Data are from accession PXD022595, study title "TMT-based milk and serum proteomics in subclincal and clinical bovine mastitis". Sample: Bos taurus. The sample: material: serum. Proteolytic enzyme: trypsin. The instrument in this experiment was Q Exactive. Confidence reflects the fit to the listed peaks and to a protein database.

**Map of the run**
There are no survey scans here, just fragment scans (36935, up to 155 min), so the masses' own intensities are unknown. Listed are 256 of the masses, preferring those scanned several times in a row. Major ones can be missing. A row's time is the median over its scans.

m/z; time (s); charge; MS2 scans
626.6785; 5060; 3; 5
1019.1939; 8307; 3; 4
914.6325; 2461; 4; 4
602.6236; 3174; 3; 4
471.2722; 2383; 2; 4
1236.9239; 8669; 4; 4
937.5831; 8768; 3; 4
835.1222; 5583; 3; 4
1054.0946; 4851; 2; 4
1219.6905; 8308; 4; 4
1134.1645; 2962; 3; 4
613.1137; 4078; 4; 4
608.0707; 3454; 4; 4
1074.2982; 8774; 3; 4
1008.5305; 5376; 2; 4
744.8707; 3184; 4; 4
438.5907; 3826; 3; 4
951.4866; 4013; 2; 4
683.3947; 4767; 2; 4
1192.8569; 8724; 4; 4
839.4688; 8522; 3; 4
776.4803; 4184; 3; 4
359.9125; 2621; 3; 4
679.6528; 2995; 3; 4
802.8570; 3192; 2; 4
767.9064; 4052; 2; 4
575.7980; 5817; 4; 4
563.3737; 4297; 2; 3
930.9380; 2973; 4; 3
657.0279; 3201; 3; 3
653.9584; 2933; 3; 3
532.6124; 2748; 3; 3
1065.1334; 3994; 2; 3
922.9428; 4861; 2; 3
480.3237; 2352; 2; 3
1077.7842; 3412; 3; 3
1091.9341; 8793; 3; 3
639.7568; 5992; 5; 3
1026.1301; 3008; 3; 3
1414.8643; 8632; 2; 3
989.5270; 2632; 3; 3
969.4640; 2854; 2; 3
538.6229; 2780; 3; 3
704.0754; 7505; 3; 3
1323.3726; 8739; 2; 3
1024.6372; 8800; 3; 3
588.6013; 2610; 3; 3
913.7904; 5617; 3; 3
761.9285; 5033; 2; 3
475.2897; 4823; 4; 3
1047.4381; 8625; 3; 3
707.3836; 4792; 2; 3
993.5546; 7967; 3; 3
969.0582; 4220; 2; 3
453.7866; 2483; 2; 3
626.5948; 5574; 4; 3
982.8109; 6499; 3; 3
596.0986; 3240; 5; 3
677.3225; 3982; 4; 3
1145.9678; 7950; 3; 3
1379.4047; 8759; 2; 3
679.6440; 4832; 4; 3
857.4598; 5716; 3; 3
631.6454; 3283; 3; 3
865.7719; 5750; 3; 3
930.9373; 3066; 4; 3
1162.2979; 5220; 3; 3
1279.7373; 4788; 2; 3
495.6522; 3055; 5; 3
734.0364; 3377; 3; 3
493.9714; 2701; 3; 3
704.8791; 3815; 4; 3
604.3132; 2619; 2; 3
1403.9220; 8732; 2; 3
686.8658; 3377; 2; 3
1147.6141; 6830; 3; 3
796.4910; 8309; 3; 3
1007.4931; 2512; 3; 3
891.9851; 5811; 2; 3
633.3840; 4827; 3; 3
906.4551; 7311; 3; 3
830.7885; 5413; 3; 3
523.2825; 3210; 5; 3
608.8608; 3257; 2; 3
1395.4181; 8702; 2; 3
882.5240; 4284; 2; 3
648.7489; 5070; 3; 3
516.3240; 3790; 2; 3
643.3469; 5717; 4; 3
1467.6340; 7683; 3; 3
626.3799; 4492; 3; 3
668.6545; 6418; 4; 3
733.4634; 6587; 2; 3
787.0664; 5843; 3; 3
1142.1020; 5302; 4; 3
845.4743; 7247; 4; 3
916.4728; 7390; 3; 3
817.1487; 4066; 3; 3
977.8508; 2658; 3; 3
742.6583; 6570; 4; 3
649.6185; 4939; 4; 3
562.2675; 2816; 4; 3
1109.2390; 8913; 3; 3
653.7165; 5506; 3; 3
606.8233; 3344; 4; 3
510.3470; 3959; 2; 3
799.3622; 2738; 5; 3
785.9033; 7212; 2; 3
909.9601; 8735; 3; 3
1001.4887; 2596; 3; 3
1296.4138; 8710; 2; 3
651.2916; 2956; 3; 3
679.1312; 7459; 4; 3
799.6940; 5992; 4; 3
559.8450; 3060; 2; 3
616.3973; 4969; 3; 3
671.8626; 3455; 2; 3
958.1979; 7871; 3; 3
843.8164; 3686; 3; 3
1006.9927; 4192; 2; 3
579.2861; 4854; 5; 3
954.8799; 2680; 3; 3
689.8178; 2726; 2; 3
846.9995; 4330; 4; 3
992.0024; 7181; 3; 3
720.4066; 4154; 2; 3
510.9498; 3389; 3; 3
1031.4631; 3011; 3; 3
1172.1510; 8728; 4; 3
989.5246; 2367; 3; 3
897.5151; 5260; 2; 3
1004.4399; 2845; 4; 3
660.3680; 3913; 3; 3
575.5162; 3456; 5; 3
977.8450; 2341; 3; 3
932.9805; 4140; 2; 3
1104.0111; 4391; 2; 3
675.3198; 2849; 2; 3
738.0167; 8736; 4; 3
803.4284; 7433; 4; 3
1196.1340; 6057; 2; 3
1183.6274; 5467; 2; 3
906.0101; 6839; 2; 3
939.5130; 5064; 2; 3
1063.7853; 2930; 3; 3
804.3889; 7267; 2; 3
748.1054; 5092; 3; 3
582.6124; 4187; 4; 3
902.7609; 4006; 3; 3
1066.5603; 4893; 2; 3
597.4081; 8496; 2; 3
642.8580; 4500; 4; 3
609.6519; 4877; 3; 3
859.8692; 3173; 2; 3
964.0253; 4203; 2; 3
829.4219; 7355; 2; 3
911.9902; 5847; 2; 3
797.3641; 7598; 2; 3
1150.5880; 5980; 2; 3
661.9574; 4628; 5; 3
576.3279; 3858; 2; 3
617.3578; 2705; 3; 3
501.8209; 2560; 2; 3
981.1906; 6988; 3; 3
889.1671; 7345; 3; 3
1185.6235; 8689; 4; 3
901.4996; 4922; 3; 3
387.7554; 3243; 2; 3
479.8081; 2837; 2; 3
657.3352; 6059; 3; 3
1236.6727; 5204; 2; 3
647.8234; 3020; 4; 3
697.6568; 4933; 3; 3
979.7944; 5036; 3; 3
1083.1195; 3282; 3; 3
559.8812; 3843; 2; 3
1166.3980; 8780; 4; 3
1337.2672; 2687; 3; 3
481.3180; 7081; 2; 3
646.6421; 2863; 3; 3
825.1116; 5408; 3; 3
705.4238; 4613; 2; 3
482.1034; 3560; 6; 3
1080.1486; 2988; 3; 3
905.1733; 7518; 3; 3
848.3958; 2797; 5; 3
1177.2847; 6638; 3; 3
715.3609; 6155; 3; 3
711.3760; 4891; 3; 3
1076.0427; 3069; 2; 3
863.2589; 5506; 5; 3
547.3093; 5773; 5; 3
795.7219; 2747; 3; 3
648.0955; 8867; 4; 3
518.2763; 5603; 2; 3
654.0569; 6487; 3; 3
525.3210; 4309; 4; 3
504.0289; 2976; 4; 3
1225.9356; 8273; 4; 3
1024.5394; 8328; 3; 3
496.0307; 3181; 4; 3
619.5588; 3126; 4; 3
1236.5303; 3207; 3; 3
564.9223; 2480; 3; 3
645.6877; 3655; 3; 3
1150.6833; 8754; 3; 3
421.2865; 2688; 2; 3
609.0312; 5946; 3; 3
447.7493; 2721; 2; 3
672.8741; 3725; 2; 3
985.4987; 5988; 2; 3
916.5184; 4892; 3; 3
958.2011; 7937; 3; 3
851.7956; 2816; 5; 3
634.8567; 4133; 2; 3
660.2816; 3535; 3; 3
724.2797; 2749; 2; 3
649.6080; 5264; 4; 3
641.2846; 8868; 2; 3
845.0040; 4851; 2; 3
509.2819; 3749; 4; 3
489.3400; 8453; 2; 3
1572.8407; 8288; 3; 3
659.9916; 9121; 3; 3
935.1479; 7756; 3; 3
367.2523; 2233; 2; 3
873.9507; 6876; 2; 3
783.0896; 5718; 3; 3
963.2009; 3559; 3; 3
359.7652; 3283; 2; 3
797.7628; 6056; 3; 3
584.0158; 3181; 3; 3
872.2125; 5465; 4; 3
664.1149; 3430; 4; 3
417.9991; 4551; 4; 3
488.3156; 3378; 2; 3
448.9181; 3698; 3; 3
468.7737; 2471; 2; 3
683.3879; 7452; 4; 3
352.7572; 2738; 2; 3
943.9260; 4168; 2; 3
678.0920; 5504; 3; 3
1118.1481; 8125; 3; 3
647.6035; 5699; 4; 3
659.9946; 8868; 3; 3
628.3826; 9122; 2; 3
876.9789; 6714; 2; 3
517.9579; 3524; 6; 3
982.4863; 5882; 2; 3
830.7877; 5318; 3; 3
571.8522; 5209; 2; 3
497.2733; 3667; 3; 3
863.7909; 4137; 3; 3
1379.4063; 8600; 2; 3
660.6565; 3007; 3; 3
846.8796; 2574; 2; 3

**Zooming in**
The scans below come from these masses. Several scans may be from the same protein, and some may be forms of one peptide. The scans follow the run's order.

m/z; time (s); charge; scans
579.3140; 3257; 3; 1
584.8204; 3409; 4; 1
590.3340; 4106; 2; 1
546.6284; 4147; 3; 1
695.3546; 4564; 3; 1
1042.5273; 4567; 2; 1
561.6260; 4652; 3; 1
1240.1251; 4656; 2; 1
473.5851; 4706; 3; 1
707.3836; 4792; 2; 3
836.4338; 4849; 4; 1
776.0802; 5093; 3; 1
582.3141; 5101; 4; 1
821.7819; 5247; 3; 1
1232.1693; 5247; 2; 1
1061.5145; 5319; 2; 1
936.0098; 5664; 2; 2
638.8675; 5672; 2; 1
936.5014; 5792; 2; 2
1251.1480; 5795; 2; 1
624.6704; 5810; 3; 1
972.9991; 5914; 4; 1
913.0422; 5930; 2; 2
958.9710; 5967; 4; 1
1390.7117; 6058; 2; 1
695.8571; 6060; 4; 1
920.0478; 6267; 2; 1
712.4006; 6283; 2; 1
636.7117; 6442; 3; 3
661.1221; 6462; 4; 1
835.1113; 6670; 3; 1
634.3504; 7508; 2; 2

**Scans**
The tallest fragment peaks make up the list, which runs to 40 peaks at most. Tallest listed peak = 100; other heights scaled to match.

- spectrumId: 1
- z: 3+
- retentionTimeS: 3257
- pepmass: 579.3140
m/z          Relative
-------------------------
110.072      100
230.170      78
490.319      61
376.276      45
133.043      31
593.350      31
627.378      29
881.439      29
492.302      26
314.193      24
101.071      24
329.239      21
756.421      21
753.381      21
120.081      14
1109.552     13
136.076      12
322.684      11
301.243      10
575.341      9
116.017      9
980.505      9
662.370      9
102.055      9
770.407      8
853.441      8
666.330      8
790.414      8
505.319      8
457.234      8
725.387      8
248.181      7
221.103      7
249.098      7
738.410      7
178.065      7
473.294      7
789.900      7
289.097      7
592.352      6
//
Identified fragments: imm. Q (101.071), imm. E (102.055), imm. H (110.072), imm. C(cam) (133.043), imm. Y (136.076), cleaved tag (230.170), C(cam)Q internal (289.097), a1 (301.243), y3(2+) (314.193), b1 (329.239), y1 (376.276), y2-NH3 (473.294), y2 (490.319), b2 (492.302), b3-H2O (575.341), b3 (593.350), y3 (627.378), a4 (725.387), y4-H2O (738.410), b4 (753.381), y4 (756.421), a5 (853.441), b5 (881.439), b6 (980.505), b7 (1109.552)
Top candidate: (tmt)-VYTC(cam)QVEHNK(tmt)
Est. probability: 99%

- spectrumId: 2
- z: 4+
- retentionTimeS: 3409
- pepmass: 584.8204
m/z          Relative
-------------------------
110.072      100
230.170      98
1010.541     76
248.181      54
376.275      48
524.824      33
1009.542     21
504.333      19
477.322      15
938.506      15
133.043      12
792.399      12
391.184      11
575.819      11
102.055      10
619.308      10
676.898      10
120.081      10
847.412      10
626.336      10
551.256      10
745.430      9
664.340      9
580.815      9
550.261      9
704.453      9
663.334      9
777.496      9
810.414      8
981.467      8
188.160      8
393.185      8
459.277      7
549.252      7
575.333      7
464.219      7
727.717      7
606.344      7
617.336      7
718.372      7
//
Identified fragments: imm. E (102.055), imm. H (110.072), imm. F (120.081), imm. C(cam) (133.043), cleaved tag (230.170), y1 (376.275), y2 (504.333), b3 (619.308), y7(2+) (676.898), b4 (718.372), y8(2+) (745.430), b5 (847.412)
Top candidate: (tmt)-TC(cam)QVEHNK(tmt)ETFQK(tmt)
Est. probability: 99%

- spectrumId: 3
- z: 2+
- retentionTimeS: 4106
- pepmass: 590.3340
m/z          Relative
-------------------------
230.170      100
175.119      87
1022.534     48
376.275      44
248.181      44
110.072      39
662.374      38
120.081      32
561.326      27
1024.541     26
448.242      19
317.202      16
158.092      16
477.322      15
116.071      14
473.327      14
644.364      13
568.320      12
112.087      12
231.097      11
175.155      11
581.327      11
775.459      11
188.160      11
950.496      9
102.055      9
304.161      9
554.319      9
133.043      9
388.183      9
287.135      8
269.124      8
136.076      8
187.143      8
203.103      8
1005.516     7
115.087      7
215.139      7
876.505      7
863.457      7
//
Identified fragments: imm. E (102.055), imm. R-NH3 (112.087), y1-NH3 (158.092), y1 (175.119), cleaved tag (230.170), y2-NH3 (287.135), y2 (304.161), b1 (317.202), y3-NH3 (388.183), b2 (448.242), b3 (561.326), precursor-H2O(2+) (581.327), b4-H2O (644.364), b4 (662.374), b5 (775.459), y7 (863.457), b6 (876.505)
Top candidate: (tmt)-SMLTITER
Est. probability: 99%

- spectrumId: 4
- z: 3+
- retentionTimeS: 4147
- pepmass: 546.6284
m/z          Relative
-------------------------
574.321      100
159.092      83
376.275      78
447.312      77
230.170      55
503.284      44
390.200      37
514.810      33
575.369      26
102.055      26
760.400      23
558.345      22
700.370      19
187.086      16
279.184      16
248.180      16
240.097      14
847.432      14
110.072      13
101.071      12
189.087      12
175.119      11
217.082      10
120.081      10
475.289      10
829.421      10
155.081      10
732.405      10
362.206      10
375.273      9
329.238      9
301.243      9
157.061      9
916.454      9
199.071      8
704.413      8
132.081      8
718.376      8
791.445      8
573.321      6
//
Identified fragments: imm. Q (101.071), imm. E (102.055), imm. W (159.092), SE-CO internal (189.087), SE-H2O internal (199.071), SE internal (217.082), cleaved tag (230.170), a1 (362.206), y1 (376.275), b1 (390.200), y2 (447.312), a2 (475.289), b2 (503.284), y3-NH3 (558.345), b3 (574.321), y3 (575.369), y4 (704.413), a4 (732.405), b4 (760.400), y5 (791.445), b5-H2O (829.421), b5 (847.432), b6-H2O (916.454)
Top candidate: (tmt)-C(cam)LAWSSEQAK(tmt)
Est. probability: 99%

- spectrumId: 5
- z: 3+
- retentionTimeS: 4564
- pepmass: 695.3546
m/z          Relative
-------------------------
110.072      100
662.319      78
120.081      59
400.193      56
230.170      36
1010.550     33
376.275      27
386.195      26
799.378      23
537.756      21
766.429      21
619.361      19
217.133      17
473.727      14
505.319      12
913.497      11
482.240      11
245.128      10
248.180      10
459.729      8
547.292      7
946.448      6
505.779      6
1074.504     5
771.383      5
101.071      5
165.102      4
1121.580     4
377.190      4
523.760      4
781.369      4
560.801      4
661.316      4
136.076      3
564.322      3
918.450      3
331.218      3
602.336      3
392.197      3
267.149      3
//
Identified fragments: imm. Q (101.071), imm. H (110.072), imm. F (120.081), PF-CO internal (217.133), cleaved tag (230.170), PF internal (245.128), b1 (331.218), y1 (376.275), PFF internal (392.197), b5(2+) (400.193), b6(2+) (473.727), y2 (505.319), y6(2+) (505.779), b7(2+) (537.756), b3 (547.292), y7-H2O(2+) (560.801), y3-NH3 (602.336), y3 (619.361), b4 (662.319), y4 (766.429), a5 (771.383), b5-H2O (781.369), b5 (799.378), y5 (913.497), a6 (918.450), b6 (946.448), y6 (1010.550), b7 (1074.504), y7-NH3 (1121.580)
Top candidate: (tmt)-TSEDHFQPFFNEK(tmt)
Est. probability: 99%

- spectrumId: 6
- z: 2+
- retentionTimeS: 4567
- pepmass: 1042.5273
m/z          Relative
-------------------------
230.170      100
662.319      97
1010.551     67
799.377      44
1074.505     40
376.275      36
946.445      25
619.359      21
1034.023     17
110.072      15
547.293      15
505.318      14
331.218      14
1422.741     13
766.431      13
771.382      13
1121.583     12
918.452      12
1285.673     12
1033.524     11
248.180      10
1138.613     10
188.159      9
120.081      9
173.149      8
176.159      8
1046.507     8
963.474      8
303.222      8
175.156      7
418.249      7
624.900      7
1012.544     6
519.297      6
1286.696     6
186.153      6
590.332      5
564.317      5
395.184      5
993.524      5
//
Same neutral mass as scan 5, in a different charge state and at about the same time. Shared peaks include scan 5's b5, b6, b7, y1, y2, y3, y4 and y6.
Identified fragments: imm. H (110.072), imm. F (120.081), cleaved tag (230.170), a1 (303.222), b1 (331.218), y1 (376.275), b2 (418.249), y2 (505.318), a3 (519.297), b3 (547.293), y3 (619.359), b4 (662.319), y4 (766.431), a5 (771.382), b5 (799.377), a6 (918.452), b6 (946.445), y6-NH3 (993.524), y6 (1010.551), precursor-H2O(2+) (1033.524), precursor-NH3(2+) (1034.023), a7 (1046.507), b7 (1074.505), y7-NH3 (1121.583), y7 (1138.613), y8 (1285.673), y9 (1422.741)
Top candidate: (tmt)-TSEDHFQPFFNEK(tmt)
Est. probability: 99%

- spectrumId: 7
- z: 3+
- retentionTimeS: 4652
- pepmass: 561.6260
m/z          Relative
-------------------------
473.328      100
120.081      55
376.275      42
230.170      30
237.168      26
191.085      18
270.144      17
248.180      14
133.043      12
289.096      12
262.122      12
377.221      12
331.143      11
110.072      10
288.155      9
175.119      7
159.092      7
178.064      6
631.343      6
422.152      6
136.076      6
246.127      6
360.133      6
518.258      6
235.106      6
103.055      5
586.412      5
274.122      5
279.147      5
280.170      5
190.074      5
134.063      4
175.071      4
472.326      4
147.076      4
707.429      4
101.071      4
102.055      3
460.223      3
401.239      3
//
Identified fragments: imm. Q (101.071), imm. F (120.081), imm. C(cam) (133.043), a2 (147.076), b2 (175.071), cleaved tag (230.170), FS internal (235.106), y2(2+) (237.168), IC(cam)-CO internal (246.127), b3-H2O (270.144), IC(cam) internal (274.122), b3 (288.155), C(cam)Q internal (289.096), C(cam)QA internal (360.133), y1 (376.275), b4 (401.239), y2 (473.328), y4 (707.429)
Top candidate: SSLIC(cam)QATDFSPK(tmt)
Est. probability: 99%

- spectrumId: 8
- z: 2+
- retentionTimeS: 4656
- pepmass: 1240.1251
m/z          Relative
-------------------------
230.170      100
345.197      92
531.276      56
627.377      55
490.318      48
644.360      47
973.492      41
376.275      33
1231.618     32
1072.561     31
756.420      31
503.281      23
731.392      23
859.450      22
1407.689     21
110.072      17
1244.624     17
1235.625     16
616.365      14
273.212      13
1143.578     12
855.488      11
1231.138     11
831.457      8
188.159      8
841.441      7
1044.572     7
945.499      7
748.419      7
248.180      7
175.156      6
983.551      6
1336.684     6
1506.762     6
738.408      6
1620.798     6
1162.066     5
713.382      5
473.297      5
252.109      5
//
Compared with scan 1, the neutral mass is about 743.32 Da heavier. The peaks in common include scan 1's y1, y2, y3 and y4. Moved by the same mass: that scan's b1 to 1072.561 (b7 here), b2 to 1235.625 (b8 here), b3 to 1336.684 (b9 here).
Identified fragments: imm. H (110.072), cleaved tag (230.170), HN internal (252.109), b1 (345.197), y1 (376.275), y2-NH3 (473.297), y2 (490.318), a2 (503.281), b2 (531.276), a3 (616.365), y3 (627.377), b3 (644.360), b4-H2O (713.382), b4 (731.392), y4-H2O (738.408), y4 (756.420), a5 (831.457), b5-H2O (841.441), y5 (855.488), b5 (859.450), a6 (945.499), b6 (973.492), y6 (983.551), a7 (1044.572), b7 (1072.561), y7 (1143.578), precursor-NH3(2+) (1231.618), b8 (1235.625), y8 (1244.624), b9 (1336.684), y9 (1407.689), y10 (1506.762), y11 (1620.798)
Top candidate: (tmt)-DWLSQNVYTC(cam)QVEHNK(tmt)
Est. probability: 99%

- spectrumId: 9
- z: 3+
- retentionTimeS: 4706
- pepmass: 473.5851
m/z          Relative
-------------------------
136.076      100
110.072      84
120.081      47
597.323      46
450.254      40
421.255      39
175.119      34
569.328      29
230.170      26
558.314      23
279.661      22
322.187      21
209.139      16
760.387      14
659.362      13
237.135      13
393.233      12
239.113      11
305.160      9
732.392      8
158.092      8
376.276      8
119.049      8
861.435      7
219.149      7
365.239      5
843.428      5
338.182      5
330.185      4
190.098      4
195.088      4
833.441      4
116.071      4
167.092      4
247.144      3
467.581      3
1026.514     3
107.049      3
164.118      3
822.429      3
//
Identified fragments: imm. H (110.072), imm. F (120.081), imm. Y (136.076), y1-NH3 (158.092), y1 (175.119), HV-CO internal (209.139), VF-CO internal (219.149), cleaved tag (230.170), HV internal (237.135), TH internal (239.113), VF internal (247.144), y4(2+) (279.661), y2-NH3 (305.160), y2 (322.187), y5(2+) (330.185), THV internal (338.182), a1 (365.239), b1 (393.233), y3 (421.255), b2 (450.254), precursor-H2O(3+) (467.581), y4 (558.314), a3 (569.328), b3 (597.323), y5 (659.362), a4 (732.392), b4 (760.387), y6 (822.429), a5 (833.441), b5-H2O (843.428), b5 (861.435), y8 (1026.514)
Top candidate: (tmt)-YGFYTHVFR
Est. probability: 99%

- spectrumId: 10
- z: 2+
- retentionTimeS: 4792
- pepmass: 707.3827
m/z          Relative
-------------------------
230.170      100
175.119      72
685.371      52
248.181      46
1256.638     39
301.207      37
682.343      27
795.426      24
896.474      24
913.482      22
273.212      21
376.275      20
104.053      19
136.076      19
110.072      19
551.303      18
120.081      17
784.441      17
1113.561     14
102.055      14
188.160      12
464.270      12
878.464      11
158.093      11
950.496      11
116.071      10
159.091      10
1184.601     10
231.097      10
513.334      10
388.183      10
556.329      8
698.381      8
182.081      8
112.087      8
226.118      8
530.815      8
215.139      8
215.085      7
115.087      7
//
Relative to scan 3, the neutral mass is about 234.10 Da heavier. Recurring here: that scan's y1. Shifted by that mass: scan 3's b1 to 551.303 (b3 here), b2 to 682.343 (b4 here), b3 to 795.426 (b5 here), b4 to 896.474 (b6 here).
Identified fragments: imm. E (102.055), imm. M (104.053), imm. R-NH3 (112.087), imm. Y (136.076), y1-NH3 (158.093), y1 (175.119), LT internal (215.139), cleaved tag (230.170), TE internal (231.097), a1 (273.212), b1 (301.207), y3-NH3 (388.183), b2 (464.270), b3 (551.303), b4 (682.343), precursor-H2O(2+) (698.381), b5 (795.426), b6-H2O (878.464), b6 (896.474), y8 (950.496), y9 (1113.561)
Top candidate: (tmt)-AYSMLTITER
Est. probability: 99%

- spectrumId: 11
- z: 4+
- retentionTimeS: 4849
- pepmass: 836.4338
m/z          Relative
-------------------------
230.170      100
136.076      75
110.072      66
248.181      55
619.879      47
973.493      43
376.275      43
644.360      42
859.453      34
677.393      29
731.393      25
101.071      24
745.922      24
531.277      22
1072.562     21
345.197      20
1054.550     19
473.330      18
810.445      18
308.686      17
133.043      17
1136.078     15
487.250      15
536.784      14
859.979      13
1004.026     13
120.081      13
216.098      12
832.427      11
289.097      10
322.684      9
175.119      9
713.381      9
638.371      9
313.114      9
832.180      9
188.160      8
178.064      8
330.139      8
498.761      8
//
Compared with scan 8, this peptide measures about 863.47 Da heavier. The peaks in common include that scan's b1, b2, b3, b4, b5, b6, b7 and y1.
Identified fragments: imm. Q (101.071), imm. H (110.072), imm. F (120.081), imm. C(cam) (133.043), imm. Y (136.076), SQ internal (216.098), cleaved tag (230.170), C(cam)Q internal (289.097), SQN internal (330.139), b1 (345.197), y1 (376.275), b2 (531.277), y6(2+) (619.879), b3 (644.360), y7(2+) (677.393), b4-H2O (713.381), b4 (731.393), y8(2+) (745.922), y9(2+) (810.445), precursor-NH3(4+) (832.180), precursor-NH3(4+)+i (832.427), b5 (859.453), y10(2+) (859.979), b6 (973.493), y12(2+) (1004.026), y13(2+) (1054.550), b7 (1072.562), y14(2+) (1136.078)
Top candidate: (tmt)-DWLSQNVYTC(cam)QVEHN(deam)K(tmt)ETFQK(tmt)
Est. probability: 95%

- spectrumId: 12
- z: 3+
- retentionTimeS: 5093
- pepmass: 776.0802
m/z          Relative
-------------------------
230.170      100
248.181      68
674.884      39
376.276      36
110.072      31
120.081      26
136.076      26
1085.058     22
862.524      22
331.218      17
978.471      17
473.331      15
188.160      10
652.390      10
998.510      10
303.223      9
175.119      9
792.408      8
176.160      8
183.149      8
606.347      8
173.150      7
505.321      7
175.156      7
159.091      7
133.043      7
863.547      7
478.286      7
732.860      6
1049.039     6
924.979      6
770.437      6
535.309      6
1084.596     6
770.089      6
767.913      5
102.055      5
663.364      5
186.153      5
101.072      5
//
Identified fragments: imm. E (102.055), imm. F (120.081), imm. C(cam) (133.043), cleaved tag (230.170), a1 (303.223), b1 (331.218), y1 (376.276), b2 (478.286), y2 (505.321), b3 (535.309), b4 (606.347), y3 (652.390), b5 (663.364), y9(2+) (674.884), b12(2+) (732.860), y11(2+) (767.913), b6 (792.408), y5 (862.524), y15(2+) (924.979), b8 (978.471), y16(2+) (998.510)
Top candidate: (tmt)-TFGAGEADC(cam)GLRPLFEK(tmt)
Est. probability: 99%

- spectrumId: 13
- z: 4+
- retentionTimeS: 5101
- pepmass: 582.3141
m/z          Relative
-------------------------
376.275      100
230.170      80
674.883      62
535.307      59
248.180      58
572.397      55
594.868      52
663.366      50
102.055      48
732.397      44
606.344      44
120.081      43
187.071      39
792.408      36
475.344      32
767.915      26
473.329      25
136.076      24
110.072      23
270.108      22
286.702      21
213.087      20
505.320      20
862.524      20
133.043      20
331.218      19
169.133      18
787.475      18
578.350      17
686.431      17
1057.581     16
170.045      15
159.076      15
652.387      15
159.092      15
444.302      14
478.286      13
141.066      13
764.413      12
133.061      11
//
Same neutral mass as scan 12, at another charge and at about the same time. The peaks in common include that scan's b5, b6, y1, y2, y3, y5, y9(2+) and y11(2+).
Identified fragments: imm. E (102.055), imm. F (120.081), imm. C(cam) (133.043), GE-CO internal (159.076), GE internal (187.071), cleaved tag (230.170), b1 (331.218), y1 (376.275), b2 (478.286), y2 (505.320), b3 (535.307), a4 (578.350), y8(2+) (594.868), b4 (606.344), y3 (652.387), b5 (663.366), y9(2+) (674.883), y10(2+) (732.397), a6 (764.413), y11(2+) (767.915), b6 (792.408), y5 (862.524)
Top candidate: (tmt)-TFGAGEADC(cam)GLRPLFEK(tmt)
Est. probability: 99%

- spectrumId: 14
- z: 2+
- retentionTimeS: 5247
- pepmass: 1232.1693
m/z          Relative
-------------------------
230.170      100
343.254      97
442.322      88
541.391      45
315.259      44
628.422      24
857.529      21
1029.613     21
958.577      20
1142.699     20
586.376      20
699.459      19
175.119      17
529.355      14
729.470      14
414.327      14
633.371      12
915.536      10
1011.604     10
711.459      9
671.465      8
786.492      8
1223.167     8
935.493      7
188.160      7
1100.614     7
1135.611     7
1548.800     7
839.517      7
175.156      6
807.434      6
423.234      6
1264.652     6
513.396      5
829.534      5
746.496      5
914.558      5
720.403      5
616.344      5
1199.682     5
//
Identified fragments: y1 (175.119), cleaved tag (230.170), a1 (315.259), b1 (343.254), a2 (414.327), y3 (423.234), b2 (442.322), b3 (529.355), b4 (586.376), y5-NH3 (616.344), y5 (633.371), a5 (671.465), b5 (699.459), y6 (720.403), b6 (786.492), y7 (807.434), b7 (915.536), y8 (935.493), b9 (1100.614), y10 (1135.611), b10 (1199.682), precursor-H2O(2+) (1223.167), y11 (1264.652), y14 (1548.800)
Top candidate: (tmt)-IVSGISEGQVETVQSSPITFR
Est. probability: 99%

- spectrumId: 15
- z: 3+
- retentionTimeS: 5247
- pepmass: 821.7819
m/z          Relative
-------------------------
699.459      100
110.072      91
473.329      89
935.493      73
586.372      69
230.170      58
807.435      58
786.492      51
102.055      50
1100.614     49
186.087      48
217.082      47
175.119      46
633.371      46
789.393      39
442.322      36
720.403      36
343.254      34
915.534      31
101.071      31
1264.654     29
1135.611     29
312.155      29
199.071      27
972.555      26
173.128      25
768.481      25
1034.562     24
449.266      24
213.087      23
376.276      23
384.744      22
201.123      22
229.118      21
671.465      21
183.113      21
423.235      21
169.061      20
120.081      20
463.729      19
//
Same neutral mass as scan 14, at another charge and at about the same time. The peaks in common include that scan's y1, y3, y5, y6, y7, y8, y10 and y11.
Identified fragments: imm. Q (101.071), imm. E (102.055), imm. F (120.081), IS-CO internal (173.128), y1 (175.119), IS-H2O internal (183.113), GQ internal (186.087), SE-H2O internal (199.071), IS internal (201.123), SE internal (217.082), VE internal (229.118), cleaved tag (230.170), b1 (343.254), y3 (423.235), b2 (442.322), b4 (586.372), y5 (633.371), a5 (671.465), b5 (699.459), y6 (720.403), b6-H2O (768.481), b6 (786.492), y7 (807.435), b7 (915.534), y8 (935.493), b8 (972.555), y9 (1034.562), b9 (1100.614), y10 (1135.611), y11 (1264.654)
Top candidate: (tmt)-IVSGISEGQVETVQSSPITFR
Est. probability: 99%

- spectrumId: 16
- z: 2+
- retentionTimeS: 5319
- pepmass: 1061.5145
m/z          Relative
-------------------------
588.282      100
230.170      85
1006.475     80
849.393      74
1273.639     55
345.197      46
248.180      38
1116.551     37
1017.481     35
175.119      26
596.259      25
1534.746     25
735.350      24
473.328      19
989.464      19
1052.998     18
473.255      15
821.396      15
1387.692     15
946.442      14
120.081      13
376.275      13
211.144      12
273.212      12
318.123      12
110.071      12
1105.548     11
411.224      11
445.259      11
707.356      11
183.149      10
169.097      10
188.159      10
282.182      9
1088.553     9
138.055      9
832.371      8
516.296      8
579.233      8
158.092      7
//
Identified fragments: imm. F (120.081), y1-NH3 (158.092), PA internal (169.097), y1 (175.119), PL-CO internal (183.149), PL internal (211.144), cleaved tag (230.170), PLA internal (282.182), y2-NH3 (318.123), b1 (345.197), PLAE internal (411.224), a2 (445.259), b2 (473.255), y4-NH3 (579.233), b3 (588.282), y4 (596.259), a4 (707.356), b4 (735.350), a5 (821.396), b5-NH3 (832.371), b5 (849.393), b6 (946.442), y8 (1006.475), b7 (1017.481), precursor-NH3(2+) (1052.998), a8 (1088.553), y9 (1105.548), b8 (1116.551), y11 (1273.639), y13 (1534.746)
Top candidate: (tmt)-DQDFNPAVPLAENFC(cam)R
Est. probability: 99%

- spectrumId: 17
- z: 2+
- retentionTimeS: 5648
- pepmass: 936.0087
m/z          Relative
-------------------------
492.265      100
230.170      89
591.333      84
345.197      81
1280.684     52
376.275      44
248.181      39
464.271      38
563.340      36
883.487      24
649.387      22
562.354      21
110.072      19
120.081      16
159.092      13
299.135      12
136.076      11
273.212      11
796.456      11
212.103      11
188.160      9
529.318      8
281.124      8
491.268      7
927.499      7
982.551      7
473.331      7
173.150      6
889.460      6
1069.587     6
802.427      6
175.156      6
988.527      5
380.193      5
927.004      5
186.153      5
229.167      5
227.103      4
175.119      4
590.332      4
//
Identified fragments: imm. F (120.081), imm. W (159.092), PN internal (212.103), cleaved tag (230.170), PNS-H2O internal (281.124), PNS internal (299.135), b1 (345.197), y1 (376.275), a2 (464.271), b2 (492.265), y2 (562.354), a3 (563.340), b3 (591.333), y3 (649.387), y4 (796.456), b5 (802.427), y5 (883.487), b6 (889.460), precursor-H2O(2+) (927.004), precursor-NH3(2+) (927.499), y6 (982.551), b7 (988.527), y7 (1069.587), y9 (1280.684)
Top candidate: (tmt)-DFVPNSVSFSWK(tmt)
Est. probability: 99%

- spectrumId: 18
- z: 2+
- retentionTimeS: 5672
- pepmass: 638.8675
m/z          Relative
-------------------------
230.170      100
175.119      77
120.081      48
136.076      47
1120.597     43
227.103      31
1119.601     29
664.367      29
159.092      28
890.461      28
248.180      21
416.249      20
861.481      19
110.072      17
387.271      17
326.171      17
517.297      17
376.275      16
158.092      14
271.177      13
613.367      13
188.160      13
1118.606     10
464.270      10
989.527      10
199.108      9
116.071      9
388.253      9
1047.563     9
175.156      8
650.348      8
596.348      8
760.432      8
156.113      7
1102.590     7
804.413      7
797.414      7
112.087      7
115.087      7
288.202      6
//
Identified fragments: imm. R-NH3 (112.087), imm. F (120.081), y1-NH3 (158.092), imm. W (159.092), y1 (175.119), PE-CO internal (199.108), PE internal (227.103), cleaved tag (230.170), y2-NH3 (271.177), y2 (288.202), PEV internal (326.171), y3 (387.271), a1 (388.253), b1 (416.249), b2 (517.297), y5 (613.367), b3 (664.367), y6 (760.432), y7 (861.481), b5 (890.461), b6 (989.527)
Top candidate: (tmt)-WTFPEVLR
Est. probability: 99%

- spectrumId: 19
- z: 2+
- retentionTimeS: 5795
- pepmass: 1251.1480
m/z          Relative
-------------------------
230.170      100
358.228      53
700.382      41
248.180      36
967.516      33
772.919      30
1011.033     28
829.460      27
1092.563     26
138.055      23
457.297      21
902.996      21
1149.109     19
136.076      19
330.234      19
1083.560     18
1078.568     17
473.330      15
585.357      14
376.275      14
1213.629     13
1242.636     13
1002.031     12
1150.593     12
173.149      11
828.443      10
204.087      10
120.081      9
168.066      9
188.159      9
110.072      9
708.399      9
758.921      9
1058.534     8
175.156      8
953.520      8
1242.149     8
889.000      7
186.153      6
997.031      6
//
Identified fragments: imm. F (120.081), imm. Y (136.076), cleaved tag (230.170), a1 (330.234), b1 (358.228), b2 (457.297), b3 (585.357), b4 (700.382), b8(2+) (708.399), b9(2+) (772.919), b5 (828.443), b10(2+) (829.460), b11(2+) (902.996), b12(2+) (967.516), b13-H2O(2+) (1002.031), b13(2+) (1011.033), b7 (1058.534), b14-H2O(2+) (1083.560), b14(2+) (1092.563), b15(2+) (1149.109), b16(2+) (1213.629), precursor-H2O(2+) (1242.149), precursor-NH3(2+) (1242.636)
Top candidate: (tmt)-QVQDQTEK(tmt)ELFESYIEG
Est. probability: 99%

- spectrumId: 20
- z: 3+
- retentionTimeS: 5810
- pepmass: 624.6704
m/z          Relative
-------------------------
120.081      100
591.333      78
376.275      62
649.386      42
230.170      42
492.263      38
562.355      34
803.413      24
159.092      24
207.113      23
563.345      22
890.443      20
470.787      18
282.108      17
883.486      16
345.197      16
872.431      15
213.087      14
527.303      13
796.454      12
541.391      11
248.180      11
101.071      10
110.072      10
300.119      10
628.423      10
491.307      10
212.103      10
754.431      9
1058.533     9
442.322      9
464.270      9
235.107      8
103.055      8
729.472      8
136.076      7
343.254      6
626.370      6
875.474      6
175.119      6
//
Against scan 17, the neutral mass is about 0.99 Da heavier. The peaks in common include scan 17's b1, b2, b3, y1, y2, y3, y4 and y5. Shifted by that mass: scan 17's b5 to 803.413, b6 to 890.443.
Identified fragments: imm. F (120.081), imm. W (159.092), SF-CO internal (207.113), PN(deam) internal (213.087), cleaved tag (230.170), SF internal (235.107), PN(deam)S-H2O internal (282.108), PN(deam)S internal (300.119), b1 (345.197), y1 (376.275), a2 (464.270), b2 (492.263), y2 (562.355), b3 (591.333), y3 (649.386), y4 (796.454), b5 (803.413), b6-H2O (872.431), y5 (883.486), b6 (890.443), b8-H2O (1058.533)
Top candidate: (tmt)-DFVPN(deam)SVSFSWK(tmt)
Est. probability: 98%

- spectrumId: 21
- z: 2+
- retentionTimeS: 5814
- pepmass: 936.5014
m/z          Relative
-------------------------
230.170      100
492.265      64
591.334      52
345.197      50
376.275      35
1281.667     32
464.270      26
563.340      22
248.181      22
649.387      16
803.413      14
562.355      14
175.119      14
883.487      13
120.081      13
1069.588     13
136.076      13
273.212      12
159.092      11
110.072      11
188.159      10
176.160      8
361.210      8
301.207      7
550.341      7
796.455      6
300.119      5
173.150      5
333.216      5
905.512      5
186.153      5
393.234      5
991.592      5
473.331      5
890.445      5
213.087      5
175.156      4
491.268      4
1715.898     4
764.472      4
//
Same neutral mass as scan 20, at another charge and at about the same time. Recurring here: scan 20's b3, b5, b6, y1, y2, y3, y4 and y5.
Identified fragments: imm. F (120.081), imm. W (159.092), PN(deam) internal (213.087), cleaved tag (230.170), PN(deam)S internal (300.119), b1 (345.197), y1 (376.275), a2 (464.270), b2 (492.265), y2 (562.355), a3 (563.340), b3 (591.334), y3 (649.387), y4 (796.455), b5 (803.413), y5 (883.487), b6 (890.445), y7 (1069.588), y9 (1281.667)
Top candidate: (tmt)-DFVPN(deam)SVSFSWK(tmt)
Est. probability: 98%

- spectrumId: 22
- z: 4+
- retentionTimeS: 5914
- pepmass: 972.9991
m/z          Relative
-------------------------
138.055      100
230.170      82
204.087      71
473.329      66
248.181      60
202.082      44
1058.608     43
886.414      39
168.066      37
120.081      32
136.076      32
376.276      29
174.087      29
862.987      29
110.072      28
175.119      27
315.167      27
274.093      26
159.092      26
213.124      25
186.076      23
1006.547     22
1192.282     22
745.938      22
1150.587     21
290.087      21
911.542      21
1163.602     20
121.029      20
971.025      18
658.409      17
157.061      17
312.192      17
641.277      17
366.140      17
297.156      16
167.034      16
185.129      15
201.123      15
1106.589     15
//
Identified fragments: imm. F (120.081), imm. W (159.092), a2 (174.087), y1 (175.119), b2 (202.082), cleaved tag (230.170), b3-H2O (297.156), b3 (315.167), y10(2+) (745.938), y12(2+) (862.987), y14(2+) (971.025), y15(2+) (1006.547), y17(2+) (1150.587), y28(3+) (1192.282)
Top candidate: NSLSGDGNSK(tmt)SSLIC(cam)QATDFSPK(tmt)QISLSWFR
Est. probability: 90%

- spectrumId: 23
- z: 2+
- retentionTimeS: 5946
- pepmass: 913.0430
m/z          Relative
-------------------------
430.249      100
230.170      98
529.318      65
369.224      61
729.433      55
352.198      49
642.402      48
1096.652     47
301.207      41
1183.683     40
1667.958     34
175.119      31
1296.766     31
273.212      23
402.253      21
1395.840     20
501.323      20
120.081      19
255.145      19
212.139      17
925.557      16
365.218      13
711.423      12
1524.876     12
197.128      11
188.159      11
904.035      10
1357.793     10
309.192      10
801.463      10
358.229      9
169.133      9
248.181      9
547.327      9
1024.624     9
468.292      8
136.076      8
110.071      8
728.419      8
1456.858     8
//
Identified fragments: imm. F (120.081), PV-CO internal (169.133), y1 (175.119), PV internal (197.128), cleaved tag (230.170), y2-NH3 (255.145), a1 (273.212), b1 (301.207), y3-NH3 (352.198), y3 (369.224), a2 (402.253), b2 (430.249), y4 (468.292), a3 (501.323), b3 (529.318), b4 (642.402), b5-H2O (711.423), b5 (729.433), y7 (801.463), precursor-H2O(2+) (904.035), b7 (925.557), b8 (1024.624), y10 (1096.652), y11 (1183.683), y12 (1296.766), b11 (1357.793), y13 (1395.840), b12 (1456.858), y14 (1524.876)
Top candidate: (tmt)-AEVLSPVVSVFVPPR
Est. probability: 99%

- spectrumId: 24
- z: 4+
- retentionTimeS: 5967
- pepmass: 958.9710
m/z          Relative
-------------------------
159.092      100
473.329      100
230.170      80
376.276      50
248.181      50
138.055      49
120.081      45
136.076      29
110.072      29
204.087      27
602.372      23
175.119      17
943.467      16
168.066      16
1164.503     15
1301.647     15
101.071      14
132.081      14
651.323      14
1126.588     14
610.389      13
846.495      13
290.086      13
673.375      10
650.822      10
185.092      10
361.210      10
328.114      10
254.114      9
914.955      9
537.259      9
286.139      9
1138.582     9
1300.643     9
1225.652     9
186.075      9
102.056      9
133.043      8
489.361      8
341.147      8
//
Identified fragments: imm. Q (101.071), imm. E (102.056), imm. H (110.072), imm. F (120.081), imm. C(cam) (133.043), imm. Y (136.076), imm. W (159.092), PS internal (185.092), cleaved tag (230.170), b3 (286.139), PDD internal (328.114), y4-NH3(2+) (361.210), y1 (376.276), y2 (473.329), y3 (610.389), y13(2+) (914.955), y14(2+) (943.467), y7 (1126.588), y8 (1225.652)
Top candidate: DGLWSASSQVVLPSSSAFQGPDDYLVC(cam)EVQHPK(tmt)
Est. probability: 90%

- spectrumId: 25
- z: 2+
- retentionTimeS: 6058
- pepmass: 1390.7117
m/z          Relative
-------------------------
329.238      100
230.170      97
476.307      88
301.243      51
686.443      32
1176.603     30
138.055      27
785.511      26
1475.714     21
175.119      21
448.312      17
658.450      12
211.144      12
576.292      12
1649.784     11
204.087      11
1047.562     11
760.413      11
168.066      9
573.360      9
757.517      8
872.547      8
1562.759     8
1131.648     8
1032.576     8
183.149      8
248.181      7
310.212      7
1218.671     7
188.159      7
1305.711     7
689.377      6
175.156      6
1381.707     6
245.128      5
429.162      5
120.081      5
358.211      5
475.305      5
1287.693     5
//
Identified fragments: imm. F (120.081), y1 (175.119), PL-CO internal (183.149), PL internal (211.144), cleaved tag (230.170), FP internal (245.128), a1 (301.243), PLV internal (310.212), b1 (329.238), FPL internal (358.211), PSDE internal (429.162), a2 (448.312), b2 (476.307), b3 (573.360), y5 (576.292), a4 (658.450), b4 (686.443), y6 (689.377), a5 (757.517), y7 (760.413), b5 (785.511), b6 (872.547), b7 (1032.576), y10 (1047.562), b8 (1131.648), y11 (1176.603), b9 (1218.671), b10-H2O (1287.693), b10 (1305.711), precursor-H2O(2+) (1381.707), y14 (1475.714), y15 (1562.759), y16 (1649.784)
Top candidate: (tmt)-VFPLVSC(cam)VSSPSDESTVALGC(cam)LAR
Est. probability: 99%

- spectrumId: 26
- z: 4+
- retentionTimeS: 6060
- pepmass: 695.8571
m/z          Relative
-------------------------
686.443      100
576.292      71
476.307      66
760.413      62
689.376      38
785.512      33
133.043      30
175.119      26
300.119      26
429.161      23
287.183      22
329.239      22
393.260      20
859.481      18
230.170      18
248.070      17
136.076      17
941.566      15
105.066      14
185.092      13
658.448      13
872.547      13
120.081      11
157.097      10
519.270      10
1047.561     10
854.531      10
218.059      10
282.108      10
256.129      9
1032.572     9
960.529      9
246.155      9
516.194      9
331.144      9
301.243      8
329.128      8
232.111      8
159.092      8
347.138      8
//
The same neutral mass as scan 25, at another charge and at about the same time. Recurring here: scan 25's b5, b6, b7, y1, y5, y6, y7 and y10.
Identified fragments: imm. F (120.081), imm. C(cam) (133.043), SP-CO internal (157.097), y1 (175.119), SP internal (185.092), GC(cam) internal (218.059), cleaved tag (230.170), y2 (246.155), SC(cam) internal (248.070), PSD-H2O internal (282.108), PSD internal (300.119), a1 (301.243), VSC(cam)-H2O internal (329.128), b1 (329.239), LGC(cam) internal (331.144), VSC(cam) internal (347.138), PSDE internal (429.161), b2 (476.307), PSDES internal (516.194), y4 (519.270), y5 (576.292), a4 (658.448), b4 (686.443), y6 (689.376), y7 (760.413), b5 (785.512), b6-H2O (854.531), y8 (859.481), b6 (872.547), y9 (960.529), b7 (1032.572), y10 (1047.561)
Top candidate: (tmt)-VFPLVSC(cam)VSSPSDESTVALGC(cam)LAR
Est. probability: 99%

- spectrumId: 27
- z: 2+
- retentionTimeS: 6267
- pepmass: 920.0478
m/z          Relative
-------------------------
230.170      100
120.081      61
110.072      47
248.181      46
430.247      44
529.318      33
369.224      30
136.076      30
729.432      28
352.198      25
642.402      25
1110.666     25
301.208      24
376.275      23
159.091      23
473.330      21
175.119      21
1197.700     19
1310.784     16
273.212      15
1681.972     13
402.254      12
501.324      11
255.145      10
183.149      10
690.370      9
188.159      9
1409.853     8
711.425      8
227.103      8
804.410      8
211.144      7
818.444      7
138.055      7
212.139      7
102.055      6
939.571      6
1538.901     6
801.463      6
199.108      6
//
Identified fragments: imm. E (102.055), imm. F (120.081), y1 (175.119), PI-CO internal (183.149), PI internal (211.144), cleaved tag (230.170), y2-NH3 (255.145), a1 (273.212), b1 (301.208), y3-NH3 (352.198), y3 (369.224), a2 (402.254), b2 (430.247), a3 (501.324), b3 (529.318), b4 (642.402), b5-H2O (711.425), b5 (729.432), y7 (801.463), b7 (939.571), y10 (1110.666), y11 (1197.700), y12 (1310.784), y13 (1409.853), y14 (1538.901)
Top candidate: (tmt)-AEVLSPIVSVFVPPR
Est. probability: 99%

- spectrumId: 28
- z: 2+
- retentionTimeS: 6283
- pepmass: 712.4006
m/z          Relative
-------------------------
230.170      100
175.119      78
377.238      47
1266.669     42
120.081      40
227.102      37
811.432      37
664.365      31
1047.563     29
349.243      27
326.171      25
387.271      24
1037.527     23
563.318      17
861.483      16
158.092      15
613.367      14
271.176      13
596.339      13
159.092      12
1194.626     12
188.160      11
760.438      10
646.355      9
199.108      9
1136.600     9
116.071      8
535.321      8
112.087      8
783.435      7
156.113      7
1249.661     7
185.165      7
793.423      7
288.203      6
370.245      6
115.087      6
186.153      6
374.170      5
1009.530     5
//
Against scan 18, the neutral mass is about 147.07 Da heavier. Recurring here: that scan's y1, y2, y3, y5, y6 and y7. Shifted by that mass: that scan's b1 to 563.318 (b2 here), b2 to 664.365 (b3 here), b3 to 811.432 (b4 here), b5 to 1037.527 (b6 here), b6 to 1136.600 (b7 here).
Identified fragments: imm. R-NH3 (112.087), imm. F (120.081), y1-NH3 (158.092), imm. W (159.092), y1 (175.119), PE-CO internal (199.108), PE internal (227.102), cleaved tag (230.170), y2-NH3 (271.176), y2 (288.203), PEV internal (326.171), a1 (349.243), y3-NH3 (370.245), FPE internal (374.170), b1 (377.238), y3 (387.271), a2 (535.321), b2 (563.318), y5-NH3 (596.339), y5 (613.367), b3-H2O (646.355), b3 (664.365), y6 (760.438), a4 (783.435), b4-H2O (793.423), b4 (811.432), y7 (861.483), a6 (1009.530), b6 (1037.527), y8 (1047.563), b7 (1136.600)
Top candidate: (tmt)-FWTFPEVLR
Est. probability: 99%

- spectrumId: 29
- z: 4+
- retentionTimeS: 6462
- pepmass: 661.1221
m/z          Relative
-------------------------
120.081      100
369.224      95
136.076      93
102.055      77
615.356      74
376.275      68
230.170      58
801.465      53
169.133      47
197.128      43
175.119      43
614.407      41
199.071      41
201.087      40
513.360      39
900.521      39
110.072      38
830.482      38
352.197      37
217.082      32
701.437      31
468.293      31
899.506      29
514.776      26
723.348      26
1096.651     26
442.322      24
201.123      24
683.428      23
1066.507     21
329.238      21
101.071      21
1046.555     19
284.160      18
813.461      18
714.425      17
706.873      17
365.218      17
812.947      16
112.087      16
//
Relative to scan 23, the neutral mass is about 816.39 Da heavier. Shared peaks include scan 23's y1, y3, y4, y7 and y10.
Identified fragments: imm. E (102.055), imm. R-NH3 (112.087), imm. F (120.081), PV-CO internal (169.133), y1 (175.119), PV internal (197.128), SE-H2O internal (199.071), EA internal (201.087), LS internal (201.123), SE internal (217.082), cleaved tag (230.170), SPV internal (284.160), b1 (329.238), y3-NH3 (352.197), y3 (369.224), b2 (442.322), y4 (468.293), b3 (513.360), b4 (614.407), y5 (615.356), b5-H2O (683.428), b5 (701.437), y6 (714.425), y7 (801.465), b6 (830.482), b7-H2O (899.506), y8 (900.521), b8 (1046.555), y10 (1096.651)
Top candidate: (tmt)-VIATSESEAEVLSPVVSVFVPPR
Est. probability: 99%

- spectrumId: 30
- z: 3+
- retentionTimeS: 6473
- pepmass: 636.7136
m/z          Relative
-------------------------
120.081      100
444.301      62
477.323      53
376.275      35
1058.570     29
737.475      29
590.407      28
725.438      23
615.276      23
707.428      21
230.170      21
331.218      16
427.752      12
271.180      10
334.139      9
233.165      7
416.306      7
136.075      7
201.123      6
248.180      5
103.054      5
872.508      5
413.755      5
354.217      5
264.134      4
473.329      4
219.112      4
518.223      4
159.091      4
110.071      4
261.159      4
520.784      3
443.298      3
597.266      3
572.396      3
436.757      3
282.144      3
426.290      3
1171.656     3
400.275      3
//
Identified fragments: imm. F (120.081), FA internal (219.112), cleaved tag (230.170), IF-CO internal (233.165), IF internal (261.159), PPS-H2O internal (264.134), PPS internal (282.144), b1 (331.218), FAD internal (334.139), y1 (376.275), a2 (416.306), b2-H2O (426.290), b2 (444.301), y2 (477.323), PSFAD internal (518.223), y3-H2O (572.396), y3 (590.407), PPSFAD internal (615.276), b5-H2O (707.428), b5 (725.438), y4 (737.475), b6 (872.508), b8 (1058.570), b9 (1171.656)
Top candidate: (tmt)-TIPPSFADIFLTK(tmt)
Est. probability: 99%

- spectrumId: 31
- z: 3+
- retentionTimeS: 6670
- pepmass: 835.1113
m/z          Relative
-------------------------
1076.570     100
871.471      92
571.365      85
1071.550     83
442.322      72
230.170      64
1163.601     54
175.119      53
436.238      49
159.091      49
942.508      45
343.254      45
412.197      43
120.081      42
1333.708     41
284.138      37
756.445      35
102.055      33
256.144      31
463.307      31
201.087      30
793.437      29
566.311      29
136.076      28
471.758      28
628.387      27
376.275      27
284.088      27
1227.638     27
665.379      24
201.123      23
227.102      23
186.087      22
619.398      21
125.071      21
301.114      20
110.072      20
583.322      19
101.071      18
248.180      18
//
Identified fragments: imm. Q (101.071), imm. E (102.055), imm. F (120.081), imm. W (159.091), y1 (175.119), GQ internal (186.087), AE internal (201.087), LS internal (201.123), cleaved tag (230.170), PW-CO internal (256.144), PW internal (284.138), GQD internal (301.114), b1 (343.254), PWQ internal (412.197), b2 (442.322), y4 (566.311), b3 (571.365), b4 (628.387), y5 (665.379), b5 (756.445), y6 (793.437), b6 (871.471), b7 (942.508), b8 (1071.550), y8 (1076.570), y9 (1163.601), b10 (1227.638), y11 (1333.708)
Top candidate: (tmt)-IVEGQDAEVGLSPWQVMLFR
Est. probability: 99%

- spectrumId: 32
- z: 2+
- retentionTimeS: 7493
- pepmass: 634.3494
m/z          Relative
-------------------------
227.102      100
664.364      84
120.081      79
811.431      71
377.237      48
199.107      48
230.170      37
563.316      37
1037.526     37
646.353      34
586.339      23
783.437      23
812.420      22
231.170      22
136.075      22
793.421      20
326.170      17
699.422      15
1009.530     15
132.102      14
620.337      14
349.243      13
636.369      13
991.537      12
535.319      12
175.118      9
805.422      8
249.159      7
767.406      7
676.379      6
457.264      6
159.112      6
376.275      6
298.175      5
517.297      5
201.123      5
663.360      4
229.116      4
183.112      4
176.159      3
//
Compared with scan 28, this peptide measures about 156.10 Da lighter. The peaks in common include that scan's b1, b2, b3, b4 and b6. Moved by the same mass: scan 28's y2 to 132.102 (y1 here), y3 to 231.170 (y2 here), y5 to 457.264 (y4 here).
Identified fragments: imm. F (120.081), y1 (132.102), PE-CO internal (199.107), EV-CO internal (201.123), PE internal (227.102), EV internal (229.116), cleaved tag (230.170), y2 (231.170), PEV internal (326.170), a1 (349.243), b1 (377.237), y4 (457.264), a2 (535.319), b2 (563.316), a3 (636.369), b3-H2O (646.353), b3 (664.364), a4 (783.437), b4-H2O (793.421), b4 (811.431), a6 (1009.530), b6 (1037.526)
Top candidate: (tmt)-FWTFPEVL
Est. probability: 99%

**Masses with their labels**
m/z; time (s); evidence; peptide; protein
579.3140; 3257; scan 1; (tmt)-VYTC(cam)QVEHNK(tmt); Ig mu chain C region (A0A3Q1M032)
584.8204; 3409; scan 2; (tmt)-TC(cam)QVEHNK(tmt)ETFQK(tmt); Ig mu chain C region (A0A3Q1M032)
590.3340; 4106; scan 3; (tmt)-SMLTITER; Ig mu chain C region (A0A3Q1M032)
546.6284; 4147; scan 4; (tmt)-C(cam)LAWSSEQAK(tmt); F2
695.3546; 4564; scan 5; (tmt)-TSEDHFQPFFNEK(tmt); F2
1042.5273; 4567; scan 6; (tmt)-TSEDHFQPFFNEK(tmt); F2
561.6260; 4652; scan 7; SSLIC(cam)QATDFSPK(tmt); Ig mu chain C region (A0A3Q1M032)
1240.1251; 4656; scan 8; (tmt)-DWLSQNVYTC(cam)QVEHNK(tmt); Ig mu chain C region (A0A3Q1M032)
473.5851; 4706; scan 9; (tmt)-YGFYTHVFR; F2
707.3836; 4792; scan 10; (tmt)-AYSMLTITER; Ig mu chain C region (A0A3Q1M032)
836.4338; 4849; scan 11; (tmt)-DWLSQNVYTC(cam)QVEHN(deam)K(tmt)ETFQK(tmt); Ig mu chain C region (A0A3Q1M032)
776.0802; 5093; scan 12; (tmt)-TFGAGEADC(cam)GLRPLFEK(tmt); F2
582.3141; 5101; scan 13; (tmt)-TFGAGEADC(cam)GLRPLFEK(tmt); F2
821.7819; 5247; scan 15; (tmt)-IVSGISEGQVETVQSSPITFR; Ig mu chain C region (A0A3Q1M032)
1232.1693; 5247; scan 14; (tmt)-IVSGISEGQVETVQSSPITFR; Ig mu chain C region (A0A3Q1M032)
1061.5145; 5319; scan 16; (tmt)-DQDFNPAVPLAENFC(cam)R; F2
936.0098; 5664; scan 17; (tmt)-DFVPNSVSFSWK(tmt); Ig mu chain C region (A0A3Q1M032)
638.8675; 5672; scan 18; (tmt)-WTFPEVLR; Ig mu chain C region (A0A3Q1M032)
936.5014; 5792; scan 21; (tmt)-DFVPN(deam)SVSFSWK(tmt); Ig mu chain C region (A0A3Q1M032)
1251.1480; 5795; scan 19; (tmt)-QVQDQTEK(tmt)ELFESYIEG; F2
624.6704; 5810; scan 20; (tmt)-DFVPN(deam)SVSFSWK(tmt); Ig mu chain C region (A0A3Q1M032)
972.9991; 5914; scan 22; NSLSGDGNSK(tmt)SSLIC(cam)QATDFSPK(tmt)QISLSWFR; Ig mu chain C region (A0A3Q1M032)
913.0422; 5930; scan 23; (tmt)-AEVLSPVVSVFVPPR; Ig mu chain C region (A0A3Q1M032)
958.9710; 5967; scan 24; DGLWSASSQVVLPSSSAFQGPDDYLVC(cam)EVQHPK(tmt); Ig mu chain C region (A0A3Q1M032)
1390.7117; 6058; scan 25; (tmt)-VFPLVSC(cam)VSSPSDESTVALGC(cam)LAR; Ig mu chain C region (A0A3Q1M032)
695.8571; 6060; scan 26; (tmt)-VFPLVSC(cam)VSSPSDESTVALGC(cam)LAR; Ig mu chain C region (A0A3Q1M032)
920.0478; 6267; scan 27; (tmt)-AEVLSPIVSVFVPPR; a variant or close relative of Ig mu chain C region (A0A3Q1M032)
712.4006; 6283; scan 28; (tmt)-FWTFPEVLR; Ig mu chain C region (A0A3Q1M032)
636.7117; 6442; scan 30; (tmt)-TIPPSFADIFLTK(tmt); Ig mu chain C region (A0A3Q1M032)
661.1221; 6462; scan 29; (tmt)-VIATSESEAEVLSPVVSVFVPPR; Ig mu chain C region (A0A3Q1M032)
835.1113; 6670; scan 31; (tmt)-IVEGQDAEVGLSPWQVMLFR; F2
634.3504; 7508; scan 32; (tmt)-FWTFPEVL; Ig mu chain C region (A0A3Q1M032)

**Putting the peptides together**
- Scans 1, 2, 3, 7, 8, 10, 11, 14, 15, 17, 18, 20, 21, 22, 23, 24, 25, 26, 27, 28, 29, 30 and 32: 19 peptides of Ig mu chain C region (A0A3Q1M032) or of its close relatives.
- Scans 4, 5, 6, 9, 12, 13, 16, 19 and 31: 7 peptides of Prothrombin (F2, P00735). These scans cover residues 235-244, 249-264, 318-347, 349-365, 367-386 and 603-611 of its 625 residues.